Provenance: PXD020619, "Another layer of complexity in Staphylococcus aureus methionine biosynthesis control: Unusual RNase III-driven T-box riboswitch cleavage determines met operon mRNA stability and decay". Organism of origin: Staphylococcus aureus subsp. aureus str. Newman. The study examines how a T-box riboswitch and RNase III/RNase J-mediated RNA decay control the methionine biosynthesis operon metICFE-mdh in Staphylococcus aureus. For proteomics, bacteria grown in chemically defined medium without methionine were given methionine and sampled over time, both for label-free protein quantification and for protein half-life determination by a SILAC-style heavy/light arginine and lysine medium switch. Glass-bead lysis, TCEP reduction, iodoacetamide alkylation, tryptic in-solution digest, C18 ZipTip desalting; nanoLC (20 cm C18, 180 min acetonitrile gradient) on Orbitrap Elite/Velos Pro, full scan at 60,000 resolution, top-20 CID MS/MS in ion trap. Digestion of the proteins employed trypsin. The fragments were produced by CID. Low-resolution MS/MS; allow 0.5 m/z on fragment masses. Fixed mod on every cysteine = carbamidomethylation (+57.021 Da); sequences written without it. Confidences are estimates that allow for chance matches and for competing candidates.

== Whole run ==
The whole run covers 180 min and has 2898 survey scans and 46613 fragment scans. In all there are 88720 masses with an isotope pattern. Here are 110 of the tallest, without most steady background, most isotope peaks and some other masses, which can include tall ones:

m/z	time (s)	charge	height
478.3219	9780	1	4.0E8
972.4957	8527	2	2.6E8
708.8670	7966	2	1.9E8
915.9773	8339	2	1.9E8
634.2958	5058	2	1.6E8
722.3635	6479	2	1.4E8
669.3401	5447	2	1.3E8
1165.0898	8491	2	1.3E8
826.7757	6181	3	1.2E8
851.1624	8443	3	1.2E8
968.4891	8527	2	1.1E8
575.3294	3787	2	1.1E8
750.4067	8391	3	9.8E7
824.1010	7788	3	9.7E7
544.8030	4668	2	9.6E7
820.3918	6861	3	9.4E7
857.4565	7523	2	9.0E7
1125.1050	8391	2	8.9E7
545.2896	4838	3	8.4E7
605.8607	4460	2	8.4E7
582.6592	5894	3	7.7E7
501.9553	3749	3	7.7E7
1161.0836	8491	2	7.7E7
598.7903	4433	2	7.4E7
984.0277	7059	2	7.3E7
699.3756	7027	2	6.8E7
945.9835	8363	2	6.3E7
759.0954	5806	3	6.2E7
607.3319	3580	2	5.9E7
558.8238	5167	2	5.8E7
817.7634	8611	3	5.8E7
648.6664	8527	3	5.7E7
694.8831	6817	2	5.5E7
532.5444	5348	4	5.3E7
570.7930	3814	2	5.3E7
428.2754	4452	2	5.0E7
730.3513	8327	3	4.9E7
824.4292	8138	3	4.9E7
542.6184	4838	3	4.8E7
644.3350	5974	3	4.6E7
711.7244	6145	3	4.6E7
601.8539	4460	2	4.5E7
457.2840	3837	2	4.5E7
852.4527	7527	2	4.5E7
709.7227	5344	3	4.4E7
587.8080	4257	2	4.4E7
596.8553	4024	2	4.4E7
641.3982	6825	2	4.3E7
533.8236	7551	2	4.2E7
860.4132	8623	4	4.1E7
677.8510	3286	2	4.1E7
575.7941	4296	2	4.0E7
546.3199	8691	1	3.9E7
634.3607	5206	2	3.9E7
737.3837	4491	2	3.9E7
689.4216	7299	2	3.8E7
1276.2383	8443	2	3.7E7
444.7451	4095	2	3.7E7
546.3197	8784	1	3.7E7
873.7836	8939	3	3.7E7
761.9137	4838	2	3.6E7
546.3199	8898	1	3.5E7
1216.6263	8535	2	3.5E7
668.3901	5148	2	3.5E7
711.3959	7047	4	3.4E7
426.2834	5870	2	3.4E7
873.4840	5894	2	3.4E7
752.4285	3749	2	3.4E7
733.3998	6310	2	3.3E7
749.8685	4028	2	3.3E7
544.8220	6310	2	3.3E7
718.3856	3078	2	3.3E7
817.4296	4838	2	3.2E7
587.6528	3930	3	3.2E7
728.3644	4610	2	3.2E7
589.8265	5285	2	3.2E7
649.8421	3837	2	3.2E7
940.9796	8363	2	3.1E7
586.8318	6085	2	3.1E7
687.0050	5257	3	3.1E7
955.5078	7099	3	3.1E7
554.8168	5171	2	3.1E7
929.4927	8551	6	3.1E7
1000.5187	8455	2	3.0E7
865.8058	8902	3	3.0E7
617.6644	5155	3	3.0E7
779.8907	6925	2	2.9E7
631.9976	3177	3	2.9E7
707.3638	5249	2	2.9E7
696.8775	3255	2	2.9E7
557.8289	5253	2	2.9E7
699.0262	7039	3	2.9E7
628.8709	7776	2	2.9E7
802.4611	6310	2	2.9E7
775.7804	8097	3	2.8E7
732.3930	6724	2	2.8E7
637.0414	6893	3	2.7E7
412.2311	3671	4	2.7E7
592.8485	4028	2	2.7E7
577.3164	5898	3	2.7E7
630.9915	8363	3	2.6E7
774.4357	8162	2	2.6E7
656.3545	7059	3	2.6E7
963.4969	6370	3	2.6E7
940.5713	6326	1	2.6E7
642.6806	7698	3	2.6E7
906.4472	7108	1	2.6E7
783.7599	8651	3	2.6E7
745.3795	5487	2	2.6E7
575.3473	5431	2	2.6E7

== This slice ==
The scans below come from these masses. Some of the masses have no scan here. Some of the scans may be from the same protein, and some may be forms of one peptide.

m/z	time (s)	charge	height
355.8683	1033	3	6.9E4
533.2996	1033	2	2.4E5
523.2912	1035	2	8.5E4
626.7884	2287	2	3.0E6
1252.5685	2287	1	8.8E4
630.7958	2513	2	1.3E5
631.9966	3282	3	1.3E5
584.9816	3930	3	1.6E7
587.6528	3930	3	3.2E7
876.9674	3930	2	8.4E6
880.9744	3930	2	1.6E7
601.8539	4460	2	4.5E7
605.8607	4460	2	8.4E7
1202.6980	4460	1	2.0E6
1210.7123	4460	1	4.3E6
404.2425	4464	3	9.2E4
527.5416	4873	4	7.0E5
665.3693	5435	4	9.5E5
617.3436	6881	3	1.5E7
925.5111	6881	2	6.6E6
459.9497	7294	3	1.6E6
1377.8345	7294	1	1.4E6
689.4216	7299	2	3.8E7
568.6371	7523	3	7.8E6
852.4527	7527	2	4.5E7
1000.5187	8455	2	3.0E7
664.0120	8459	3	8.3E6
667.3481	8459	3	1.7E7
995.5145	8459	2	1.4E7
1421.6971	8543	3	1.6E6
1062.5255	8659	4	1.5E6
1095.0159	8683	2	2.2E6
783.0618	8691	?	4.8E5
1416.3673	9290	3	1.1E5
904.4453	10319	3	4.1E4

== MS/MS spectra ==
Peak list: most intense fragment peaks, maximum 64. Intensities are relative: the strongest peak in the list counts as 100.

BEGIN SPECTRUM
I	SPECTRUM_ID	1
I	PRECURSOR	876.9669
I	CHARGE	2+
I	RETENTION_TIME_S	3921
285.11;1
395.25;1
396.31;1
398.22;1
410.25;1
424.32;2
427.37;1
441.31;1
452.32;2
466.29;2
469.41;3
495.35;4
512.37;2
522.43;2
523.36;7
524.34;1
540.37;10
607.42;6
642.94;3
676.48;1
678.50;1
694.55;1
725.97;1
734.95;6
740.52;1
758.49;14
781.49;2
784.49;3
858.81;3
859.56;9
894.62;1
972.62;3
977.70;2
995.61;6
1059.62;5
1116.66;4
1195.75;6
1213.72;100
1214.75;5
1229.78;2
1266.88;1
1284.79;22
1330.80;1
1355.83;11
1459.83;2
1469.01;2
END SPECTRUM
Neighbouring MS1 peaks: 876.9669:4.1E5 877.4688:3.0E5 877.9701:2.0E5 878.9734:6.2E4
Annotated peaks: 452.32 is b5-NH3+; 469.41 is b5+; 512.37 is a6+; 522.43 is b6-H2O+; 523.36 is b6-NH3+; 540.37 is b6+; 607.42 is y11++; 642.94 is y12++; 676.48 is b8-H2O+; 734.95 is y14++; 758.49 is y6+; 781.49 is b9+; 784.49 is y15++; 859.56 is y7+; 894.62 is b10+; 972.62 is y8+; 995.61 is b11+; 1059.62 is y9+; 1116.66 is y10+; 1195.75 is y11-H2O+; 1213.72 is y11+; 1214.75 is y11+ iso1; 1229.78 is b13+; 1284.79 is y12+; 1330.80 is b14+; 1355.83 is y13+; 1459.83 is b15+; 1469.01 is y14+
Suggested sequence: GQVLAAPGSITPHTEFK
Assignment confidence: 99%
Other contenders: none
Protein: Elongation factor Tu (tuf, A6QEK0)

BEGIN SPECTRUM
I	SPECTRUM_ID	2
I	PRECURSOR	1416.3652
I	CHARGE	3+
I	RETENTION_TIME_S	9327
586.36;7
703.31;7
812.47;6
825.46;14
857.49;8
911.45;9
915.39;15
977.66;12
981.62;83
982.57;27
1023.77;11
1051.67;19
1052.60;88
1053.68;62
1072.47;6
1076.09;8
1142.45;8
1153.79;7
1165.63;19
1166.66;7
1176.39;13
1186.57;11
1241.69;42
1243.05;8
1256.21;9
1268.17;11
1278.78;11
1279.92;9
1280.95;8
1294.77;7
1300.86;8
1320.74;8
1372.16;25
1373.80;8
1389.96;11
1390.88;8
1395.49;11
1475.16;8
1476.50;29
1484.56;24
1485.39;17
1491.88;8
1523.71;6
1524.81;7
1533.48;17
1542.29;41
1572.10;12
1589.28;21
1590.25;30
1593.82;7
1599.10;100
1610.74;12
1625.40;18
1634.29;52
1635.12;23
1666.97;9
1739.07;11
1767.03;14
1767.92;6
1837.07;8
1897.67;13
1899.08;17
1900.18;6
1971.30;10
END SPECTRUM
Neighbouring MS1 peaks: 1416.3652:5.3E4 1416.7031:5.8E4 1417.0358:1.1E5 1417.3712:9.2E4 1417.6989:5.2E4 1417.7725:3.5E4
Annotated peaks: 981.62 is y9+; 982.57 is y9+ iso1; 1023.77 is b10+; 1052.60 is y10+; 1053.68 is y10+ iso1; 1165.63 is y11+; 1278.78 is y12+; 1279.92 is y12+ iso1; 1320.74 is b25++; 1476.50 is b28-H2O++; 1589.28 is b30-H2O++; 1739.07 is y16+ or b33++; 1767.03 is b17+; 1767.92 is b17+ iso1; 1837.07 is y34++
Suggested sequence: TTDVTGVVHLPEGTEMVMPGDNVEMTVELIAPIAIEDGTR(+10.01)
Assignment confidence: 90%
Other contenders: none
Protein: Elongation factor Tu (tuf, A6QEK0)

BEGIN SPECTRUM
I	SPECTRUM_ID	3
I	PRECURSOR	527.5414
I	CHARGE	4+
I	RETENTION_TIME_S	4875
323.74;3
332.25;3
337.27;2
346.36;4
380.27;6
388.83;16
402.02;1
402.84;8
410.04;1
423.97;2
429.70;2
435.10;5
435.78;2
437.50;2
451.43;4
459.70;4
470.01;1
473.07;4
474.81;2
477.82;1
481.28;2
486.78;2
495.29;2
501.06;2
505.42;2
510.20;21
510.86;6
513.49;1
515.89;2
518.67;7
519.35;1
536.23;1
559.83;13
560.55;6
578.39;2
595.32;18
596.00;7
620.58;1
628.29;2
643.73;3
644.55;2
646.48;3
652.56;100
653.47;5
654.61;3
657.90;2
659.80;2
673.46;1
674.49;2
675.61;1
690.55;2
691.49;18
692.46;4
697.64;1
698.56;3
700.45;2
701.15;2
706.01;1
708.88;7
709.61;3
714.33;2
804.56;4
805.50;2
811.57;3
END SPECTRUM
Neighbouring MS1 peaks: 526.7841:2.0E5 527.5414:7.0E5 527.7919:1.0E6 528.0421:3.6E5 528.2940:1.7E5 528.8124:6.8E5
Annotated peaks: nothing assigned
Suggested sequence: not identified

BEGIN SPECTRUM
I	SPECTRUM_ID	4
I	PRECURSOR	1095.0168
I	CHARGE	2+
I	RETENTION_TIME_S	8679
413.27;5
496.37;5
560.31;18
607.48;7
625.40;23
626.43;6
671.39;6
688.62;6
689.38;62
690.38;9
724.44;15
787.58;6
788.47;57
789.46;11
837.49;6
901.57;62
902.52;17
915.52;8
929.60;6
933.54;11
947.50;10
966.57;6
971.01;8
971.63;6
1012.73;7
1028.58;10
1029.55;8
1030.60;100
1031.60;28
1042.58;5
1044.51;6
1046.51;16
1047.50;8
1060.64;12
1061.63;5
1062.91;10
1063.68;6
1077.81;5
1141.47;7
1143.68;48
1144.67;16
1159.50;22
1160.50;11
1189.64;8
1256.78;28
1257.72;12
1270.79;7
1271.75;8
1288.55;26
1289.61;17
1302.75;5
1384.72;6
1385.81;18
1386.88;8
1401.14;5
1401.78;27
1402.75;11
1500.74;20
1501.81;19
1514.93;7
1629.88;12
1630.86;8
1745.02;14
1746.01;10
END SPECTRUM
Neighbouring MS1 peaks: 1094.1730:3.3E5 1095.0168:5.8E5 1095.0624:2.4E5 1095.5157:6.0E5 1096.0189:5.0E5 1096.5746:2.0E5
Annotated peaks: 413.27 is y3+; 560.31 is y4+ or b5+; 671.39 is y5-H2O+; 689.38 is y5+; 690.38 is y5+ iso1; 788.47 is y6+; 789.46 is y6+ iso1; 901.57 is y7+; 902.52 is y7+ iso1; 915.52 is b8-H2O+; 933.54 is b8+; 1012.73 is y8-H2O+; 1028.58 is b9-H2O+; 1029.55 is b9-H2O+ iso1; 1030.60 is y8+; 1031.60 is y8+ iso1; 1046.51 is b9+; 1047.50 is b9+ iso1; 1141.47 is b10-H2O+; 1143.68 is y9+; 1144.67 is y9+ iso1; 1159.50 is b10+; 1160.50 is b10+ iso1; 1256.78 is y10+; 1257.72 is y10+ iso1; 1288.55 is b11+; 1289.61 is b11+ iso1; 1384.72 is b12-NH3+; 1385.81 is y11+; 1386.88 is y11+ iso1; 1401.78 is b12+; 1402.75 is b12+ iso1; 1500.74 is b13+; 1501.81 is b13+ iso1; 1514.93 is y12+; 1629.88 is y13+ or b14+; 1745.02 is y14+; 1746.01 is y14+ iso1
Suggested sequence: VDMVDDEELLELVEM(+15.99)EVR(+10.01)
Assignment confidence: 99%
Other contenders: none
Protein: Elongation factor Tu (tuf, A6QEK0)

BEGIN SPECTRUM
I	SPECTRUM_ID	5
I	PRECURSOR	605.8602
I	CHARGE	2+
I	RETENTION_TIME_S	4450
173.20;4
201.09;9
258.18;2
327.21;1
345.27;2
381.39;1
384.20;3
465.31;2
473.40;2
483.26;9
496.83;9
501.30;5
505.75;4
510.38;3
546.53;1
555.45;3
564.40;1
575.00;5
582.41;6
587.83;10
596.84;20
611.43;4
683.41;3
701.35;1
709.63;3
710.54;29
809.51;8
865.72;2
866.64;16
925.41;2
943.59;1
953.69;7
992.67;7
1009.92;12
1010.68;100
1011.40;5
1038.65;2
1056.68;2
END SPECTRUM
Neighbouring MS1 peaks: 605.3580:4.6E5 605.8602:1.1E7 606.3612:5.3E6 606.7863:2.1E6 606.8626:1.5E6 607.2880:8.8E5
Annotated peaks: 173.20 is a2+; 201.09 is b2+; 258.18 is b3+; 327.21 is b4-H2O+; 381.39 is y3+; 384.20 is b5-H2O+; 483.26 is b6-H2O+; 496.83 is y10-H2O++; 501.30 is b6+; 505.75 is y10++; 510.38 is y4+; 555.45 is y11++; 582.41 is b7-H2O+; 596.84 is p-H2O++; 611.43 is y5+; 683.41 is b8-H2O+; 710.54 is y6+; 809.51 is y7+; 866.64 is y8+; 943.59 is b10+; 953.69 is y9+; 992.67 is y10-H2O+; 1010.68 is y10+; 1038.65 is b11-H2O+; 1056.68 is b11+
Suggested sequence: TVGSGVVTEIIK(+8.01)
Assignment confidence: 99%
Other contenders: none
Protein: Elongation factor Tu (tuf, A6QEK0)

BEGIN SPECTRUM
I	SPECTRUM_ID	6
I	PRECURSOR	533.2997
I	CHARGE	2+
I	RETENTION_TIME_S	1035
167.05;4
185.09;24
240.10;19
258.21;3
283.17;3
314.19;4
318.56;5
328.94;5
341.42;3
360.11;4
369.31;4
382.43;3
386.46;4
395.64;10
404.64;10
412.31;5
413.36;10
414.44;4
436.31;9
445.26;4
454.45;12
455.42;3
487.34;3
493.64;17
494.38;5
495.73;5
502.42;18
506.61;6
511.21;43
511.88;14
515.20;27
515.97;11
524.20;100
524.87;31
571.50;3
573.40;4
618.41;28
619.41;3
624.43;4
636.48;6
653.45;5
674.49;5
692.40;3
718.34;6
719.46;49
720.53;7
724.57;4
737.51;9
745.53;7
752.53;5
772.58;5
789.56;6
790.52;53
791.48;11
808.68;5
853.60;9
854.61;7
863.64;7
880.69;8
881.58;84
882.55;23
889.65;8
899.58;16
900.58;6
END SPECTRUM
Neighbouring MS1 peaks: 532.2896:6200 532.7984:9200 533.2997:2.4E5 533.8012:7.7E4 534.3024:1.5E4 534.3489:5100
Annotated peaks: 185.09 is y1+; 240.10 is b3-H2O+; 258.21 is b3+; 314.19 is y2+; 412.31 is b5-H2O+; 413.36 is y3+; 454.45 is y8++; 487.34 is b6+; 524.20 is p-H2O++; 618.41 is y5-H2O+; 653.45 is b7+; 737.51 is y6+; 752.53 is b8+; 808.68 is y7+; 853.60 is a9+; 863.64 is b9-H2O+; 881.58 is b9+; 882.55 is b9+ iso1; 889.65 is y8-H2O+
Suggested sequence: GTVATGR(+10.01)VER(+10.01)
Assignment confidence: 99%
Other contenders: none
Protein: Elongation factor Tu (tuf, A6QEK0)

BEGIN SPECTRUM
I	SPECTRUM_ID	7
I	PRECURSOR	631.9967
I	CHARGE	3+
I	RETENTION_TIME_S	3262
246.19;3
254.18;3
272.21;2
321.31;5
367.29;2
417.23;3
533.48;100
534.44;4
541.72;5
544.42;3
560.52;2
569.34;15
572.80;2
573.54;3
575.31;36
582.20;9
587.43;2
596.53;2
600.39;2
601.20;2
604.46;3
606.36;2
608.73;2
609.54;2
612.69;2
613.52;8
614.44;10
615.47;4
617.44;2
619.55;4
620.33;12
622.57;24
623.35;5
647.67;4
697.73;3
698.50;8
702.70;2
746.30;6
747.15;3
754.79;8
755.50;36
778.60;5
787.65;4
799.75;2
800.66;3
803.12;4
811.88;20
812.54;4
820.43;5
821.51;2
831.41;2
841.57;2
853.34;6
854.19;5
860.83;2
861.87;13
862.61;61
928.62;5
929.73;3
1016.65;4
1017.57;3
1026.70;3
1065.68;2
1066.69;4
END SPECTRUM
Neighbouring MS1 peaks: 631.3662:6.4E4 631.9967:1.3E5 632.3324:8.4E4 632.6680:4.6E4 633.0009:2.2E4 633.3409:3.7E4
Annotated peaks: 254.18 is b3-H2O+; 272.21 is b3+; 321.31 is y2+; 533.48 is b10++; 569.34 is y14-H2O+++; 575.31 is y14+++; 582.20 is b6-H2O+; 600.39 is b6+; 604.46 is y9++; 698.50 is y11++; 755.50 is y12++; 811.88 is y13++; 862.61 is y14++; 1066.69 is b10+
Suggested sequence: GITINTSHIEYQTDK(+8.01)R(+10.01)
Assignment confidence: 99%
Other contenders: none
Protein: Elongation factor Tu (tuf, A6QEK0)

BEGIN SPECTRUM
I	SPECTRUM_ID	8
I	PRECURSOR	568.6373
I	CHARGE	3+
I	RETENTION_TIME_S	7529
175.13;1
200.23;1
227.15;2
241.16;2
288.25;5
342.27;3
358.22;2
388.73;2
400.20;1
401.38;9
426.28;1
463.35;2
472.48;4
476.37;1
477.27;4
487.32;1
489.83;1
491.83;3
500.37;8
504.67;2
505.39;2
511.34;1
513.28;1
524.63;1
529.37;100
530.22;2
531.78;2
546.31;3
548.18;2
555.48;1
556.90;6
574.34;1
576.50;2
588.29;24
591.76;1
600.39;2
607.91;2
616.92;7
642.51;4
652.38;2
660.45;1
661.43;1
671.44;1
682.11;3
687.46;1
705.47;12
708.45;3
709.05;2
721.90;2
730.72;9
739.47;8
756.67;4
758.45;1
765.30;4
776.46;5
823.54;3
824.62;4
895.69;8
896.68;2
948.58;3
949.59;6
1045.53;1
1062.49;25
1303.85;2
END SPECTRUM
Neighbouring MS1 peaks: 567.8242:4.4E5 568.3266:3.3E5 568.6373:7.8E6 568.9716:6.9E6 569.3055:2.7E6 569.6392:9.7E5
Annotated peaks: 227.15 is b2+; 288.25 is y2+; 342.27 is b3+; 401.38 is y3+; 472.48 is y4+; 500.37 is y10++; 505.39 is b4+; 529.37 is y5+; 530.22 is y5+ iso1; 588.29 is b11++; 600.39 is y12++; 616.92 is b12++; 642.51 is y6+; 652.38 is b13++; 682.11 is y13++; 705.47 is b6+; 730.72 is y14-H2O++; 776.46 is b7+; 948.58 is b9+; 1062.49 is b10+
Suggested sequence: LLDYAEAGDNIGALLR
Assignment confidence: 99%
Other contenders: none
Protein: Elongation factor Tu (tuf, A6QEK0)

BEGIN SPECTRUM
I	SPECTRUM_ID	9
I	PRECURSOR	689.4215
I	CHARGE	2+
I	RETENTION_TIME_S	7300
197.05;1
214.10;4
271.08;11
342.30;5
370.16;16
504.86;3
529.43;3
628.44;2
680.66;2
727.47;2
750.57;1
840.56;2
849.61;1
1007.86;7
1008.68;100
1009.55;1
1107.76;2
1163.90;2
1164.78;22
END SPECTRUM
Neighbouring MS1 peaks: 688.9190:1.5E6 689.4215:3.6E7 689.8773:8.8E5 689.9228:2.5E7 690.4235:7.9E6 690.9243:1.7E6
Annotated peaks: 197.05 is b2-NH3+; 214.10 is b2+; 271.08 is b3+; 342.30 is a4+; 370.16 is b4+; 504.86 is y9++; 529.43 is y4+; 628.44 is y5+; 727.47 is y6+; 750.57 is b8+; 840.56 is y7+; 849.61 is b9+; 1008.68 is y9+; 1009.55 is y9+ iso1; 1107.76 is y10+; 1164.78 is y11+
Suggested sequence: NVGVPALVVFLNK(+8.01)
Assignment confidence: 99%
Other contenders: none
Protein: Elongation factor Tu (tuf, A6QEK0)

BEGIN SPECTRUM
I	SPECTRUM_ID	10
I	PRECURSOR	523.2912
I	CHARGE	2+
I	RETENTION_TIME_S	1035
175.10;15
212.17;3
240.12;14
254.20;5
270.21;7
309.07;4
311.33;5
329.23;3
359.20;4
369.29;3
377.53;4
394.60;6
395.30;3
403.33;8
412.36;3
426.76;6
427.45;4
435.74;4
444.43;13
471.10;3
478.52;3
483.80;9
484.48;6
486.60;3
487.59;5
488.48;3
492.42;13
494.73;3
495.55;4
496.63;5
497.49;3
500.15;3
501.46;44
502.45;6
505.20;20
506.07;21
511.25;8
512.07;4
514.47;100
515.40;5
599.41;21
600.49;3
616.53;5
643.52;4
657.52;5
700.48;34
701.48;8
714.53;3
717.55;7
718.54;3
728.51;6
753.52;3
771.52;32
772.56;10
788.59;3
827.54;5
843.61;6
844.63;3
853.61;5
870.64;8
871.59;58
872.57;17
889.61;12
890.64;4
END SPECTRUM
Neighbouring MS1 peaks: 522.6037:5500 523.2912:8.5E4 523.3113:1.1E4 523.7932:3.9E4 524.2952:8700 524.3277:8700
Against scan 6, the neutral mass is about 20.02 Da lighter. Moved by the same mass, divided by the ion's charge: that scan's y6+ to 717.55, y7+ to 788.59, y8++ to 444.43.
Annotated peaks: 175.10 is y1+; 240.12 is b3-H2O+; 311.33 is b4-H2O+; 329.23 is b4+; 403.33 is y3+; 412.36 is b5-H2O+; 444.43 is y8++; 514.47 is p-H2O++; 599.41 is y5-NH3+; 600.49 is y5-NH3+ iso1; 616.53 is y5+; 643.52 is b7+; 700.48 is y6-NH3+; 701.48 is y6-NH3+ iso1; 717.55 is y6+; 718.54 is y6+ iso1; 771.52 is y7-NH3+; 772.56 is y7-NH3+ iso1; 788.59 is y7+; 853.61 is b9-H2O+; 870.64 is y8-NH3+; 871.59 is b9+; 872.57 is b9+ iso1
Suggested sequence: GTVATGRVER
Assignment confidence: 99%
Other contenders: none
Protein: Elongation factor Tu (tuf, A6QEK0)

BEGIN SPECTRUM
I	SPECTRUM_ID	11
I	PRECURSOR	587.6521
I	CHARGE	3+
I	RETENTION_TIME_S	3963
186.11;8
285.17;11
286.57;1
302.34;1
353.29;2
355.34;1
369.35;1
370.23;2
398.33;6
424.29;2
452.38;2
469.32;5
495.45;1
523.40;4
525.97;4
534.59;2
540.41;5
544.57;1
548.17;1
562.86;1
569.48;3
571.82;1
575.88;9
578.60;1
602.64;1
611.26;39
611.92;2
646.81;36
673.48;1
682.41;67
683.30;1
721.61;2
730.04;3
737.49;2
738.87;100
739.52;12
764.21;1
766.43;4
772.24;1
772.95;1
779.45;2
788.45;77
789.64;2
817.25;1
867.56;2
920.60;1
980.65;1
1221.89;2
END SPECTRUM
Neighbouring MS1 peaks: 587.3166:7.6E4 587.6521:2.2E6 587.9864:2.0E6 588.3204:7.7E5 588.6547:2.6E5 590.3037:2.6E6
Relative to scan 1, this peptide measures about 8.02 Da heavier. Recurring here: that scan's b5+ and b6+. Moved by the same mass, divided by the ion's charge: scan 1's y6+ to 766.43, y11++ to 611.26, y12++ to 646.81, y14++ to 738.87, y15++ to 788.45.
Annotated peaks: 186.11 is b2+; 285.17 is b3+; 398.33 is b4+; 469.32 is b5+; 523.40 is b6-NH3+; 540.41 is b6+; 611.26 is y11++; 646.81 is y12++; 682.41 is y13++; 730.04 is y14-H2O++; 738.87 is y14++; 766.43 is y6+; 779.45 is y15-H2O++; 788.45 is y15++
Suggested sequence: GQVLAAPGSITPHTEFK(+8.01)
Assignment confidence: 99%
Other contenders: none
Protein: Elongation factor Tu (tuf, A6QEK0)

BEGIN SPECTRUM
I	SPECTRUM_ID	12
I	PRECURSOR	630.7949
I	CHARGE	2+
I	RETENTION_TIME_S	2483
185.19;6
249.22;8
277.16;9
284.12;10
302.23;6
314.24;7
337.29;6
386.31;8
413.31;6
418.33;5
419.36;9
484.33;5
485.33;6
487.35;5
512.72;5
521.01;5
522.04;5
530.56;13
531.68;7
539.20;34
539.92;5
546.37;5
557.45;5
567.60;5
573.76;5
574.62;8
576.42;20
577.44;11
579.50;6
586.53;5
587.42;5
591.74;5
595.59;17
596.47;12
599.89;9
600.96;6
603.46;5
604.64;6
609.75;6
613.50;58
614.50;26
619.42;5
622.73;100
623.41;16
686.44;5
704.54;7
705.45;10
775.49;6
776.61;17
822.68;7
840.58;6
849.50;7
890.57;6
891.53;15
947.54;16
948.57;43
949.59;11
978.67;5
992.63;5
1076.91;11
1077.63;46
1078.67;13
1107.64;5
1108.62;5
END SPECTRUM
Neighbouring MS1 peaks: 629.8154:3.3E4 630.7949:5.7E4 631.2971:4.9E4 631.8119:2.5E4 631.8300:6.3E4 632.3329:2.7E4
Annotated peaks: 185.19 is b2+; 284.12 is y2+; 314.24 is b3+; 413.31 is y3+; 539.20 is y9++; 557.45 is b6+; 576.42 is y4+; 595.59 is y10++; 622.73 is p-NH3++; 686.44 is y5-H2O+; 704.54 is y5+; 775.49 is y6+; 890.57 is y7+; 947.54 is y8+
Suggested sequence: ALEGDAQYEEK(+8.01)
Assignment confidence: 99%
Other contenders: none
Protein: Elongation factor Tu (tuf, A6QEK0)

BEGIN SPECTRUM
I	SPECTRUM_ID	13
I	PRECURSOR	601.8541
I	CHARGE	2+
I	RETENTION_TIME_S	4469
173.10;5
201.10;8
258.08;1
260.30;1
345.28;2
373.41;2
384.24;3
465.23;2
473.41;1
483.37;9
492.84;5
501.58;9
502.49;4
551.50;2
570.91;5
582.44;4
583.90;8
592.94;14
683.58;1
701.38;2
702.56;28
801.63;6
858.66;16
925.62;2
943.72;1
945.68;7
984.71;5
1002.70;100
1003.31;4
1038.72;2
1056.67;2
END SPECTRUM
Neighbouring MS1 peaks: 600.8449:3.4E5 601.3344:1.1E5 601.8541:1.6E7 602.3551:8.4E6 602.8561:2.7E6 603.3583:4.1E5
Against scan 5, the neutral mass is about 8.01 Da lighter. Shared peaks include scan 5's b2+ and b11+. Shifted by that mass: that scan's y3+ to 373.41, y6+ to 702.56, y7+ to 801.63, y8+ to 858.66, y9+ to 945.68.
Annotated peaks: 173.10 is a2+; 201.10 is b2+; 260.30 is y2+; 345.28 is b4+; 373.41 is y3+; 384.24 is b5-H2O+; 483.37 is b6-H2O+; 492.84 is y10-H2O++; 551.50 is y11++; 582.44 is b7-H2O+; 592.94 is p-H2O++; 683.58 is b8-H2O+; 702.56 is y6+; 801.63 is y7+; 858.66 is y8+; 925.62 is b10-H2O+; 945.68 is y9+; 984.71 is y10-H2O+; 1002.70 is y10+; 1038.72 is b11-H2O+; 1056.67 is b11+
Suggested sequence: TVGSGVVTEIIK
Assignment confidence: 99%
Other contenders: none
Protein: Elongation factor Tu (tuf, A6QEK0)

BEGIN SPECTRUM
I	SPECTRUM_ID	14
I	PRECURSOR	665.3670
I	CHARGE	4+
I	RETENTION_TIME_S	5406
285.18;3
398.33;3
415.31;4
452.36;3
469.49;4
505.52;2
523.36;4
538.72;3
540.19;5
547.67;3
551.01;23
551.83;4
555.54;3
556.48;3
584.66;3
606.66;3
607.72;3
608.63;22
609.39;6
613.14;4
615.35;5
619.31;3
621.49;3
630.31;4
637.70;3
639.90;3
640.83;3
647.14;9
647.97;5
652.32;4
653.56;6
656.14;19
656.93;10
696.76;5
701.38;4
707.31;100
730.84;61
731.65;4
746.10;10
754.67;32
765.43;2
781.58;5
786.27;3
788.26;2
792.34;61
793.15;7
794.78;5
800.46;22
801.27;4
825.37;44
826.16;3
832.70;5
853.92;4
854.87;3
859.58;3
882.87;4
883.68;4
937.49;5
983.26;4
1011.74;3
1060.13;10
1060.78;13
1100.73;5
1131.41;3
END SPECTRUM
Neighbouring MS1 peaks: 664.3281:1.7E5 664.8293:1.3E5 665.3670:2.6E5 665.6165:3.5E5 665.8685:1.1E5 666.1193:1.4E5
Relative to scan 11, this peptide measures about 897.50 Da heavier. Shared peaks include that scan's b3+, b4+ and b6+. Moved by the same mass, divided by the ion's charge: scan 11's y11++ to 1060.13 (y19++ here).
Annotated peaks: 285.18 is b3+; 398.33 is b4+; 540.19 is b6+; 615.35 is b13++; 619.31 is b7-H2O+; 656.14 is y17+++ or y11-H2O++; 707.31 is y19+++; 730.84 is b15++ or y20+++; 754.67 is y21+++; 792.34 is y22+++; 825.37 is y23+++; 832.70 is y14++; 983.26 is y17++; 1011.74 is y18++; 1060.13 is y19++
Suggested sequence: GQVLAAPGSITPHTEFK(+8.01)AEVYVLSK(+8.01)
Assignment confidence: 99%
Other contenders: none
Protein: Elongation factor Tu (tuf, A6QEK0)

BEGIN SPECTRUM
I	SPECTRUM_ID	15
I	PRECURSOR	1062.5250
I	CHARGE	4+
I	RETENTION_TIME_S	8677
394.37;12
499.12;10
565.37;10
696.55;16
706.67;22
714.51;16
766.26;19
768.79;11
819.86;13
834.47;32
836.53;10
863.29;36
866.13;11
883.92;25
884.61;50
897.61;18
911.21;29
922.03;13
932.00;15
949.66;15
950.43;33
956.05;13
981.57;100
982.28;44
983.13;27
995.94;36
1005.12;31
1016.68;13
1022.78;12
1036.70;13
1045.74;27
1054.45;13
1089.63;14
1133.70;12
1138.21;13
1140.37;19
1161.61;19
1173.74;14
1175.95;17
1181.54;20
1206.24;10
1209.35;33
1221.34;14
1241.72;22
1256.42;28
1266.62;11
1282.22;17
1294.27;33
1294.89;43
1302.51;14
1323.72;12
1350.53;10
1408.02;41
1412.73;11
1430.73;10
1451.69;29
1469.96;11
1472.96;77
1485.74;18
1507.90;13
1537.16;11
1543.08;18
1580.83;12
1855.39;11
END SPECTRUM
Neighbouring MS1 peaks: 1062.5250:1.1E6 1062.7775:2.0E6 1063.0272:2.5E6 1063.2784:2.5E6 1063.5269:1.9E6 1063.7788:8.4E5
Annotated peaks: 834.47 is b16++; 884.61 is y8+; 949.66 is b18++; 981.57 is y9+; 1175.95 is y22++; 1408.02 is y13+
Suggested sequence: TTDVTGVVHLPEGTEMVMPGDNVEMTVELIAPIAIEDGTR(+10.01)
Assignment confidence: 50%
Other contenders: none
Protein: Elongation factor Tu (tuf, A6QEK0), if the peptide is right

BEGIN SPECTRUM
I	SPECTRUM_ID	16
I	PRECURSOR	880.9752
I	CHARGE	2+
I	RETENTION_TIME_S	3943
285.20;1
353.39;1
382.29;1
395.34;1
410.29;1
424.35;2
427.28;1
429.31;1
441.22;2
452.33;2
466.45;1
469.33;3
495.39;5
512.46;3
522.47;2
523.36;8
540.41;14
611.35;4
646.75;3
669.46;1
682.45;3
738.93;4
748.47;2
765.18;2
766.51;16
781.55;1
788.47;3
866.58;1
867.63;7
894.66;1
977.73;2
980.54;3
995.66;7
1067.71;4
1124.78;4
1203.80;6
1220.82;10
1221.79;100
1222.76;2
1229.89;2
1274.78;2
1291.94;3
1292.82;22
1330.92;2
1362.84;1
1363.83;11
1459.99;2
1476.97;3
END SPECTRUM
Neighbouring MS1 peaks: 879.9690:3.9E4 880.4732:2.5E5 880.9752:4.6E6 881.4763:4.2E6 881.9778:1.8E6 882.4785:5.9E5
Same neutral mass as scan 11, in a different charge state and at about the same time. Recurring here: scan 11's b5+, b6+, y6+, y11++, y13++, y14++ and y15++.
Annotated peaks: 452.33 is b5-NH3+; 469.33 is b5+; 512.46 is a6+; 522.47 is b6-H2O+; 523.36 is b6-NH3+; 540.41 is b6+; 611.35 is y11++; 669.46 is y5+; 682.45 is y13++; 738.93 is y14++; 766.51 is y6+; 781.55 is b9+; 788.47 is y15++; 867.63 is y7+; 894.66 is b10+; 980.54 is y8+; 995.66 is b11+; 1067.71 is y9+; 1124.78 is y10+; 1203.80 is y11-H2O+; 1221.79 is y11+; 1222.76 is y11+ iso1; 1274.78 is y12-H2O+; 1292.82 is y12+; 1363.83 is y13+; 1476.97 is y14+
Suggested sequence: GQVLAAPGSITPHTEFK(+8.01)
Assignment confidence: 99%
Other contenders: none
Protein: Elongation factor Tu (tuf, A6QEK0)

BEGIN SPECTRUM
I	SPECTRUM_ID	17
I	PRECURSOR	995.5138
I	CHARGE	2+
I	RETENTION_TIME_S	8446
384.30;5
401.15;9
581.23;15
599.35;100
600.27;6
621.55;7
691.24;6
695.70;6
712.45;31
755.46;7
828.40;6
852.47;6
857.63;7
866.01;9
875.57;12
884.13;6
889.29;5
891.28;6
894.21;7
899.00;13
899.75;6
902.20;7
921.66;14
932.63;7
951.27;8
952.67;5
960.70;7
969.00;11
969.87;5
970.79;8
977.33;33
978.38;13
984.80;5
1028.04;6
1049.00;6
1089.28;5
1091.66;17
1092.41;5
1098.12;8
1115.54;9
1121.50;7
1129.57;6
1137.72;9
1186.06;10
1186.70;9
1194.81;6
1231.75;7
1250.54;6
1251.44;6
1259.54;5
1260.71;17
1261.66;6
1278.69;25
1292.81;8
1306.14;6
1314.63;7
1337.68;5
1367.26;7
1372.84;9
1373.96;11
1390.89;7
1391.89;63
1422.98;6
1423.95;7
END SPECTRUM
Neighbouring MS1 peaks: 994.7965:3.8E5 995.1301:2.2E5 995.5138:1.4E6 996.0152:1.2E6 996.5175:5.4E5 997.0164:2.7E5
Annotated peaks: 384.30 is y3-NH3+; 401.15 is y3+; 581.23 is y5-H2O+; 599.35 is y5+; 712.45 is y6+; 857.63 is y7-H2O+; 875.57 is y7+; 1091.66 is y9+; 1115.54 is b10+; 1260.71 is b11-H2O+; 1278.69 is b11+; 1372.84 is y12-H2O+; 1390.89 is y12+; 1391.89 is b12+
Suggested sequence: ILELMEAVDTYIPTPER
Assignment confidence: 90%
Other contenders: none
Protein: Elongation factor Tu (tuf, A6QEK0)

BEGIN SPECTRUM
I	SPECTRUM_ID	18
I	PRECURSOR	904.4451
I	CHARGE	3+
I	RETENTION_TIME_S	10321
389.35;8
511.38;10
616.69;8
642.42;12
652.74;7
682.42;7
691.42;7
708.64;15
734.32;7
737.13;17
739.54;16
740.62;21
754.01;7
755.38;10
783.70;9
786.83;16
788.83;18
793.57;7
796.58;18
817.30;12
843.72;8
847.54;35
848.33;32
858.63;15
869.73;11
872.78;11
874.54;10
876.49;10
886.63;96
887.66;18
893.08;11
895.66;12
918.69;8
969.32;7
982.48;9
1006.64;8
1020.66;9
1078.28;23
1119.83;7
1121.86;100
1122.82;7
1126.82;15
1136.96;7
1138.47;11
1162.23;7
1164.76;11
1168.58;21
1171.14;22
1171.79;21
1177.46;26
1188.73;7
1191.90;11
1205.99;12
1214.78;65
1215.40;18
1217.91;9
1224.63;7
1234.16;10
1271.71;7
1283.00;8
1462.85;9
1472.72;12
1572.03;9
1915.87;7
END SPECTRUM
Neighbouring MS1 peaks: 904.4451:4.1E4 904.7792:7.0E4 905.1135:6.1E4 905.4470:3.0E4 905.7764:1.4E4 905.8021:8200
Annotated peaks: 511.38 is y4+; 642.42 is y5+; 737.13 is b15++; 739.54 is y6+; 786.83 is b16++; 796.58 is y7+; 918.69 is b9+; 982.48 is y9+; 1126.82 is y23++; 1177.46 is y24++; 1224.63 is y25-H2O++; 1472.72 is b15+; 1572.03 is b16+; 1915.87 is b20+
Suggested sequence: NMITGAAQMDGGILVVSAADGPMPQTR(+10.01)
Assignment confidence: 90%
Other contenders: none
Protein: Elongation factor Tu (tuf, A6QEK0)

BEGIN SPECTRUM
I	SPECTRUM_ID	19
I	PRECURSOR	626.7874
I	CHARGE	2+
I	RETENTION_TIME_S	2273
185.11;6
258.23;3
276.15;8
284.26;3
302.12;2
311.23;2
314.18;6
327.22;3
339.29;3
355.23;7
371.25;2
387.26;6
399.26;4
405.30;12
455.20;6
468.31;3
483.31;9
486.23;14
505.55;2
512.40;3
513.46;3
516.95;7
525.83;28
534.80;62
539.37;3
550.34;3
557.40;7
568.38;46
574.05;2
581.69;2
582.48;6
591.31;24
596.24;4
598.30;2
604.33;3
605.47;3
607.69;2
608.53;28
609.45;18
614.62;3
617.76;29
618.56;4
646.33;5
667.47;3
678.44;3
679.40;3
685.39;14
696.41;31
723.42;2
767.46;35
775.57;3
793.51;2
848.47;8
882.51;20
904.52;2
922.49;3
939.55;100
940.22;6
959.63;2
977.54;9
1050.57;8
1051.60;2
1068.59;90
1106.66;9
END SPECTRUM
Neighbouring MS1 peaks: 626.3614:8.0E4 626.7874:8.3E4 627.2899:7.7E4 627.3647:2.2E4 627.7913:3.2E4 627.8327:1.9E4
Against scan 12, this peptide measures about 8.01 Da lighter. Shared peaks include that scan's b2+, b3+ and b6+. Moved by the same mass: scan 12's y2+ to 276.15, y3+ to 405.30, y4+ to 568.38, y5+ to 696.41, y6+ to 767.46.
Annotated peaks: 185.11 is b2+; 258.23 is y2-H2O+; 276.15 is y2+; 314.18 is b3+; 371.25 is b4+; 387.26 is y3-H2O+; 405.30 is y3+; 468.31 is b5-H2O+; 486.23 is b5+; 525.83 is y9-H2O++; 534.80 is y9++; 539.37 is b6-H2O+; 550.34 is y4-H2O+; 557.40 is b6+; 568.38 is y4+; 591.31 is y10++; 617.76 is p-H2O++; 667.47 is b7-H2O+; 678.44 is y5-H2O+; 679.40 is y5-NH3+; 685.39 is b7+; 696.41 is y5+; 767.46 is y6+; 848.47 is b8+; 882.51 is y7+; 922.49 is y8-NH3+; 939.55 is y8+; 959.63 is b9-H2O+; 977.54 is b9+; 1050.57 is y9-H2O+; 1068.59 is y9+; 1106.66 is b10+
Suggested sequence: ALEGDAQYEEK
Assignment confidence: 99%
Other contenders: none
Protein: Elongation factor Tu (tuf, A6QEK0)

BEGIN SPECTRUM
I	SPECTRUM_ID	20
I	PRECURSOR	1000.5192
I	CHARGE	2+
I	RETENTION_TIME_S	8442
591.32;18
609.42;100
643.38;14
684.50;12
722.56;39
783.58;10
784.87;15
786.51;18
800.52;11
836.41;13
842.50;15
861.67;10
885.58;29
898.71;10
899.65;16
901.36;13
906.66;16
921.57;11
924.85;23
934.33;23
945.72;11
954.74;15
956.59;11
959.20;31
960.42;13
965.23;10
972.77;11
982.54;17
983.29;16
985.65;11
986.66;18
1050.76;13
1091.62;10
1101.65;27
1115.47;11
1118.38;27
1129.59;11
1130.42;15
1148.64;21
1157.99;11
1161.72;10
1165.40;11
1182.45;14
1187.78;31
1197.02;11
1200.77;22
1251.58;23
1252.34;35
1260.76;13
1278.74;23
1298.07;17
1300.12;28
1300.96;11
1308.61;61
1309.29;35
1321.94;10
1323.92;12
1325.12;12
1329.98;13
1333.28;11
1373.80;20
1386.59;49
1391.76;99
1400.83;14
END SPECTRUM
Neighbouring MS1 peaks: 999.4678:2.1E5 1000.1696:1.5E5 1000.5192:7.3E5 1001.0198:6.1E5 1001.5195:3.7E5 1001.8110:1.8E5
Against scan 17, the neutral mass is about 10.01 Da heavier. Shared peaks include that scan's b11+ and b12+. Shifted by that mass: scan 17's y5+ to 609.42, y6+ to 722.56, y7+ to 885.58, y9+ to 1101.65, y12+ to 1400.83.
Annotated peaks: 609.42 is y5+; 722.56 is y6+; 800.52 is b7+; 885.58 is y7+; 899.65 is b8+; 986.66 is y8+; 1101.65 is y9+; 1200.77 is y10+; 1260.76 is b11-H2O+; 1278.74 is b11+; 1373.80 is b12-H2O+; 1391.76 is b12+; 1400.83 is y12+
Suggested sequence: ILELMEAVDTYIPTPER(+10.01)
Assignment confidence: 90%
Other contenders: none
Protein: Elongation factor Tu (tuf, A6QEK0)

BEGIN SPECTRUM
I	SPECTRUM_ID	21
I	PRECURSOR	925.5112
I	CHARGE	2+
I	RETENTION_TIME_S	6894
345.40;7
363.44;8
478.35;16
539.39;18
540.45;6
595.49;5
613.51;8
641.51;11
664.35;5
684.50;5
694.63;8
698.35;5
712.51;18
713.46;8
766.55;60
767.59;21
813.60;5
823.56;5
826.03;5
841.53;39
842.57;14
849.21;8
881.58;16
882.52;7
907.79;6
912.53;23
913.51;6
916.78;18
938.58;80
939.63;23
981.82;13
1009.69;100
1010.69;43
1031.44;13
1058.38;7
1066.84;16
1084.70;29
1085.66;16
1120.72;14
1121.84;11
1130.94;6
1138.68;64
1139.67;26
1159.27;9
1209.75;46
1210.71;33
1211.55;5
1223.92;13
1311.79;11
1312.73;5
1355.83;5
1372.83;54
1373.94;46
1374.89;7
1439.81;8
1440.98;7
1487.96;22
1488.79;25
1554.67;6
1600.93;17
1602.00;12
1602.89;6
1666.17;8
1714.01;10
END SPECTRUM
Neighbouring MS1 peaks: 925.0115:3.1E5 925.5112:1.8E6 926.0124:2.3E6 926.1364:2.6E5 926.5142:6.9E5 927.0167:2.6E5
Annotated peaks: 345.40 is b3-H2O+; 363.44 is b3+; 478.35 is b4+; 539.39 is y5+; 540.45 is y5+ iso1; 613.51 is a5+; 641.51 is b5+; 684.50 is a6+; 712.51 is b6+; 713.46 is b6+ iso1; 766.55 is y7+; 767.59 is y7+ iso1; 813.60 is a7+; 823.56 is b7-H2O+; 841.53 is b7+; 842.57 is b7+ iso1; 881.58 is y8+; 882.52 is y8+ iso1; 912.53 is b8+; 913.51 is b8+ iso1; 916.78 is p-H2O++; 938.58 is y9+; 939.63 is y9+ iso1; 1009.69 is y10+; 1010.69 is y10+ iso1; 1084.70 is b10+; 1085.66 is b10+ iso1; 1120.72 is y11-H2O+; 1121.84 is y11-H2O+ iso1; 1138.68 is y11+; 1139.67 is y11+ iso1; 1209.75 is y12+; 1210.71 is y12+ iso1; 1311.79 is b12+; 1312.73 is b12+ iso1; 1355.83 is y13-NH3+; 1372.83 is y13+; 1373.94 is y13+ iso1; 1439.81 is b14+; 1440.98 is b14+ iso1; 1487.96 is y14+; 1488.79 is y14+ iso1; 1600.93 is y15+; 1602.00 is y15+ iso1; 1714.01 is y16+
Suggested sequence: K(+8.01)LLDYAEAGDNIGALLR(+10.01)
Assignment confidence: 99%
Other contenders: none
Protein: Elongation factor Tu (tuf, A6QEK0)

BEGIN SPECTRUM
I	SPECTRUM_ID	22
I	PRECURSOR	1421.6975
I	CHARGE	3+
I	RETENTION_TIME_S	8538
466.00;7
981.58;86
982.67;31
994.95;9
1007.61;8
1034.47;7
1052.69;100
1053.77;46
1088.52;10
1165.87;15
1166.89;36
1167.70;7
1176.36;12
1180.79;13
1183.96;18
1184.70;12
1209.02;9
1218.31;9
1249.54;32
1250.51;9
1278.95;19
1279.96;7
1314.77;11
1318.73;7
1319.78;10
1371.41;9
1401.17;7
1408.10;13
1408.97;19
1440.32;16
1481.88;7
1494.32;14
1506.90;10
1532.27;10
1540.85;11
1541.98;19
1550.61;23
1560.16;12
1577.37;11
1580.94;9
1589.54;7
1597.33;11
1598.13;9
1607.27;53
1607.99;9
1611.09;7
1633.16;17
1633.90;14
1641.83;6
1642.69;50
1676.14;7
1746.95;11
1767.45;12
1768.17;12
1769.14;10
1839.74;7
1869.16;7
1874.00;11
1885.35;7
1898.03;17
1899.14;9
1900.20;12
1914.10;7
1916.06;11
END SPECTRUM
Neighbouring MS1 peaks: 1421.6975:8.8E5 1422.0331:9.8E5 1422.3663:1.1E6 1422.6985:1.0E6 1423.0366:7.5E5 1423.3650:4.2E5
Against scan 2, this peptide measures about 16.00 Da heavier. Recurring here: scan 2's y9+, y10+, y11+ and y12+.
Annotated peaks: 981.58 is y9+; 982.67 is y9+ iso1; 1052.69 is y10+; 1053.77 is y10+ iso1; 1165.87 is y11+; 1183.96 is y22++; 1249.54 is y23++ or y35+++; 1278.95 is y12+; 1279.96 is y12+ iso1; 1319.78 is b25-H2O++; 1408.10 is y13+ or b14+; 1506.90 is y14+; 1540.85 is b29-H2O++; 1597.33 is b30-H2O++; 1607.99 is y15+; 1633.16 is b31-H2O++; 1641.83 is b31++; 1746.95 is b33++; 1898.03 is b18+; 1899.14 is b18+ iso1
Suggested sequence: TTDVTGVVHLPEGTEMVMPGDNVEM(+15.99)TVELIAPIAIEDGTR(+10.01)
Assignment confidence: 80%
Other contenders: none
Protein: Elongation factor Tu (tuf, A6QEK0), if the peptide is right

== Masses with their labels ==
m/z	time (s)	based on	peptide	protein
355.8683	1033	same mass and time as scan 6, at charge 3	GTVATGR(+10.01)VER(+10.01)	tuf
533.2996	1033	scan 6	GTVATGR(+10.01)VER(+10.01)	tuf
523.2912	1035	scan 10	GTVATGRVER	tuf
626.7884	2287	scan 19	ALEGDAQYEEK	tuf
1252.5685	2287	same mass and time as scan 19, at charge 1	ALEGDAQYEEK	tuf
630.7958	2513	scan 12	ALEGDAQYEEK(+8.01)	tuf
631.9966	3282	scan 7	GITINTSHIEYQTDK(+8.01)R(+10.01)	tuf
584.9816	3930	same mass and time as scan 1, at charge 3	GQVLAAPGSITPHTEFK	tuf
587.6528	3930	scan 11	GQVLAAPGSITPHTEFK(+8.01)	tuf
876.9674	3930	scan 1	GQVLAAPGSITPHTEFK	tuf
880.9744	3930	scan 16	GQVLAAPGSITPHTEFK(+8.01)	tuf
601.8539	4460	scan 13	TVGSGVVTEIIK	tuf
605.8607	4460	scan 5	TVGSGVVTEIIK(+8.01)	tuf
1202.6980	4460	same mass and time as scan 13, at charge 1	TVGSGVVTEIIK	tuf
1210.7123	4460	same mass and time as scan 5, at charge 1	TVGSGVVTEIIK(+8.01)	tuf
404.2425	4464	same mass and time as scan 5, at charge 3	TVGSGVVTEIIK(+8.01)	tuf
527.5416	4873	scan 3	unknown	-
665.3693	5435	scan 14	GQVLAAPGSITPHTEFK(+8.01)AEVYVLSK(+8.01)	tuf
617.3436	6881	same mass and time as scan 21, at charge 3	K(+8.01)LLDYAEAGDNIGALLR(+10.01)	tuf
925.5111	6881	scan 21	K(+8.01)LLDYAEAGDNIGALLR(+10.01)	tuf
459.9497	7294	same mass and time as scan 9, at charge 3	NVGVPALVVFLNK(+8.01)	tuf
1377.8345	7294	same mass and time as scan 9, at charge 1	NVGVPALVVFLNK(+8.01)	tuf
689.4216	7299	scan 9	NVGVPALVVFLNK(+8.01)	tuf
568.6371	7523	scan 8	LLDYAEAGDNIGALLR	tuf
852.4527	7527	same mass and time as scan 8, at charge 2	LLDYAEAGDNIGALLR	tuf
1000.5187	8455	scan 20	ILELMEAVDTYIPTPER(+10.01)	tuf
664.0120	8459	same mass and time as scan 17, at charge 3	ILELMEAVDTYIPTPER	tuf
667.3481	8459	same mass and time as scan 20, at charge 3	ILELMEAVDTYIPTPER(+10.01)	tuf
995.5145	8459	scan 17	ILELMEAVDTYIPTPER	tuf
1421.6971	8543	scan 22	TTDVTGVVHLPEGTEMVMPGDNVEM(+15.99)TVELIAPIAIEDGTR(+10.01) (uncertain)	tuf, if the peptide is right
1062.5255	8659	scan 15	TTDVTGVVHLPEGTEMVMPGDNVEMTVELIAPIAIEDGTR(+10.01) (only a guess)	tuf, if the peptide is right
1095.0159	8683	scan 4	VDMVDDEELLELVEM(+15.99)EVR(+10.01)	tuf
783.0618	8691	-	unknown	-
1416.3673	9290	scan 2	TTDVTGVVHLPEGTEMVMPGDNVEMTVELIAPIAIEDGTR(+10.01)	tuf
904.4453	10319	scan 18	NMITGAAQMDGGILVVSAADGPMPQTR(+10.01)	tuf

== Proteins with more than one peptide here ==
- Scans 1, 2, 4, 5, 6, 7, 8, 9, 10, 11, 12, 13, 14, 16, 17, 18, 19, 20 and 21: 13 peptides of Elongation factor Tu (tuf, A6QEK0). These scans cover residues 60-75, 91-117, 125-155, 178-205, 225-234, 264-280, 290-314, 335-374 and 383-394 of its 394 residues. Scans 15 and 22 may belong here too.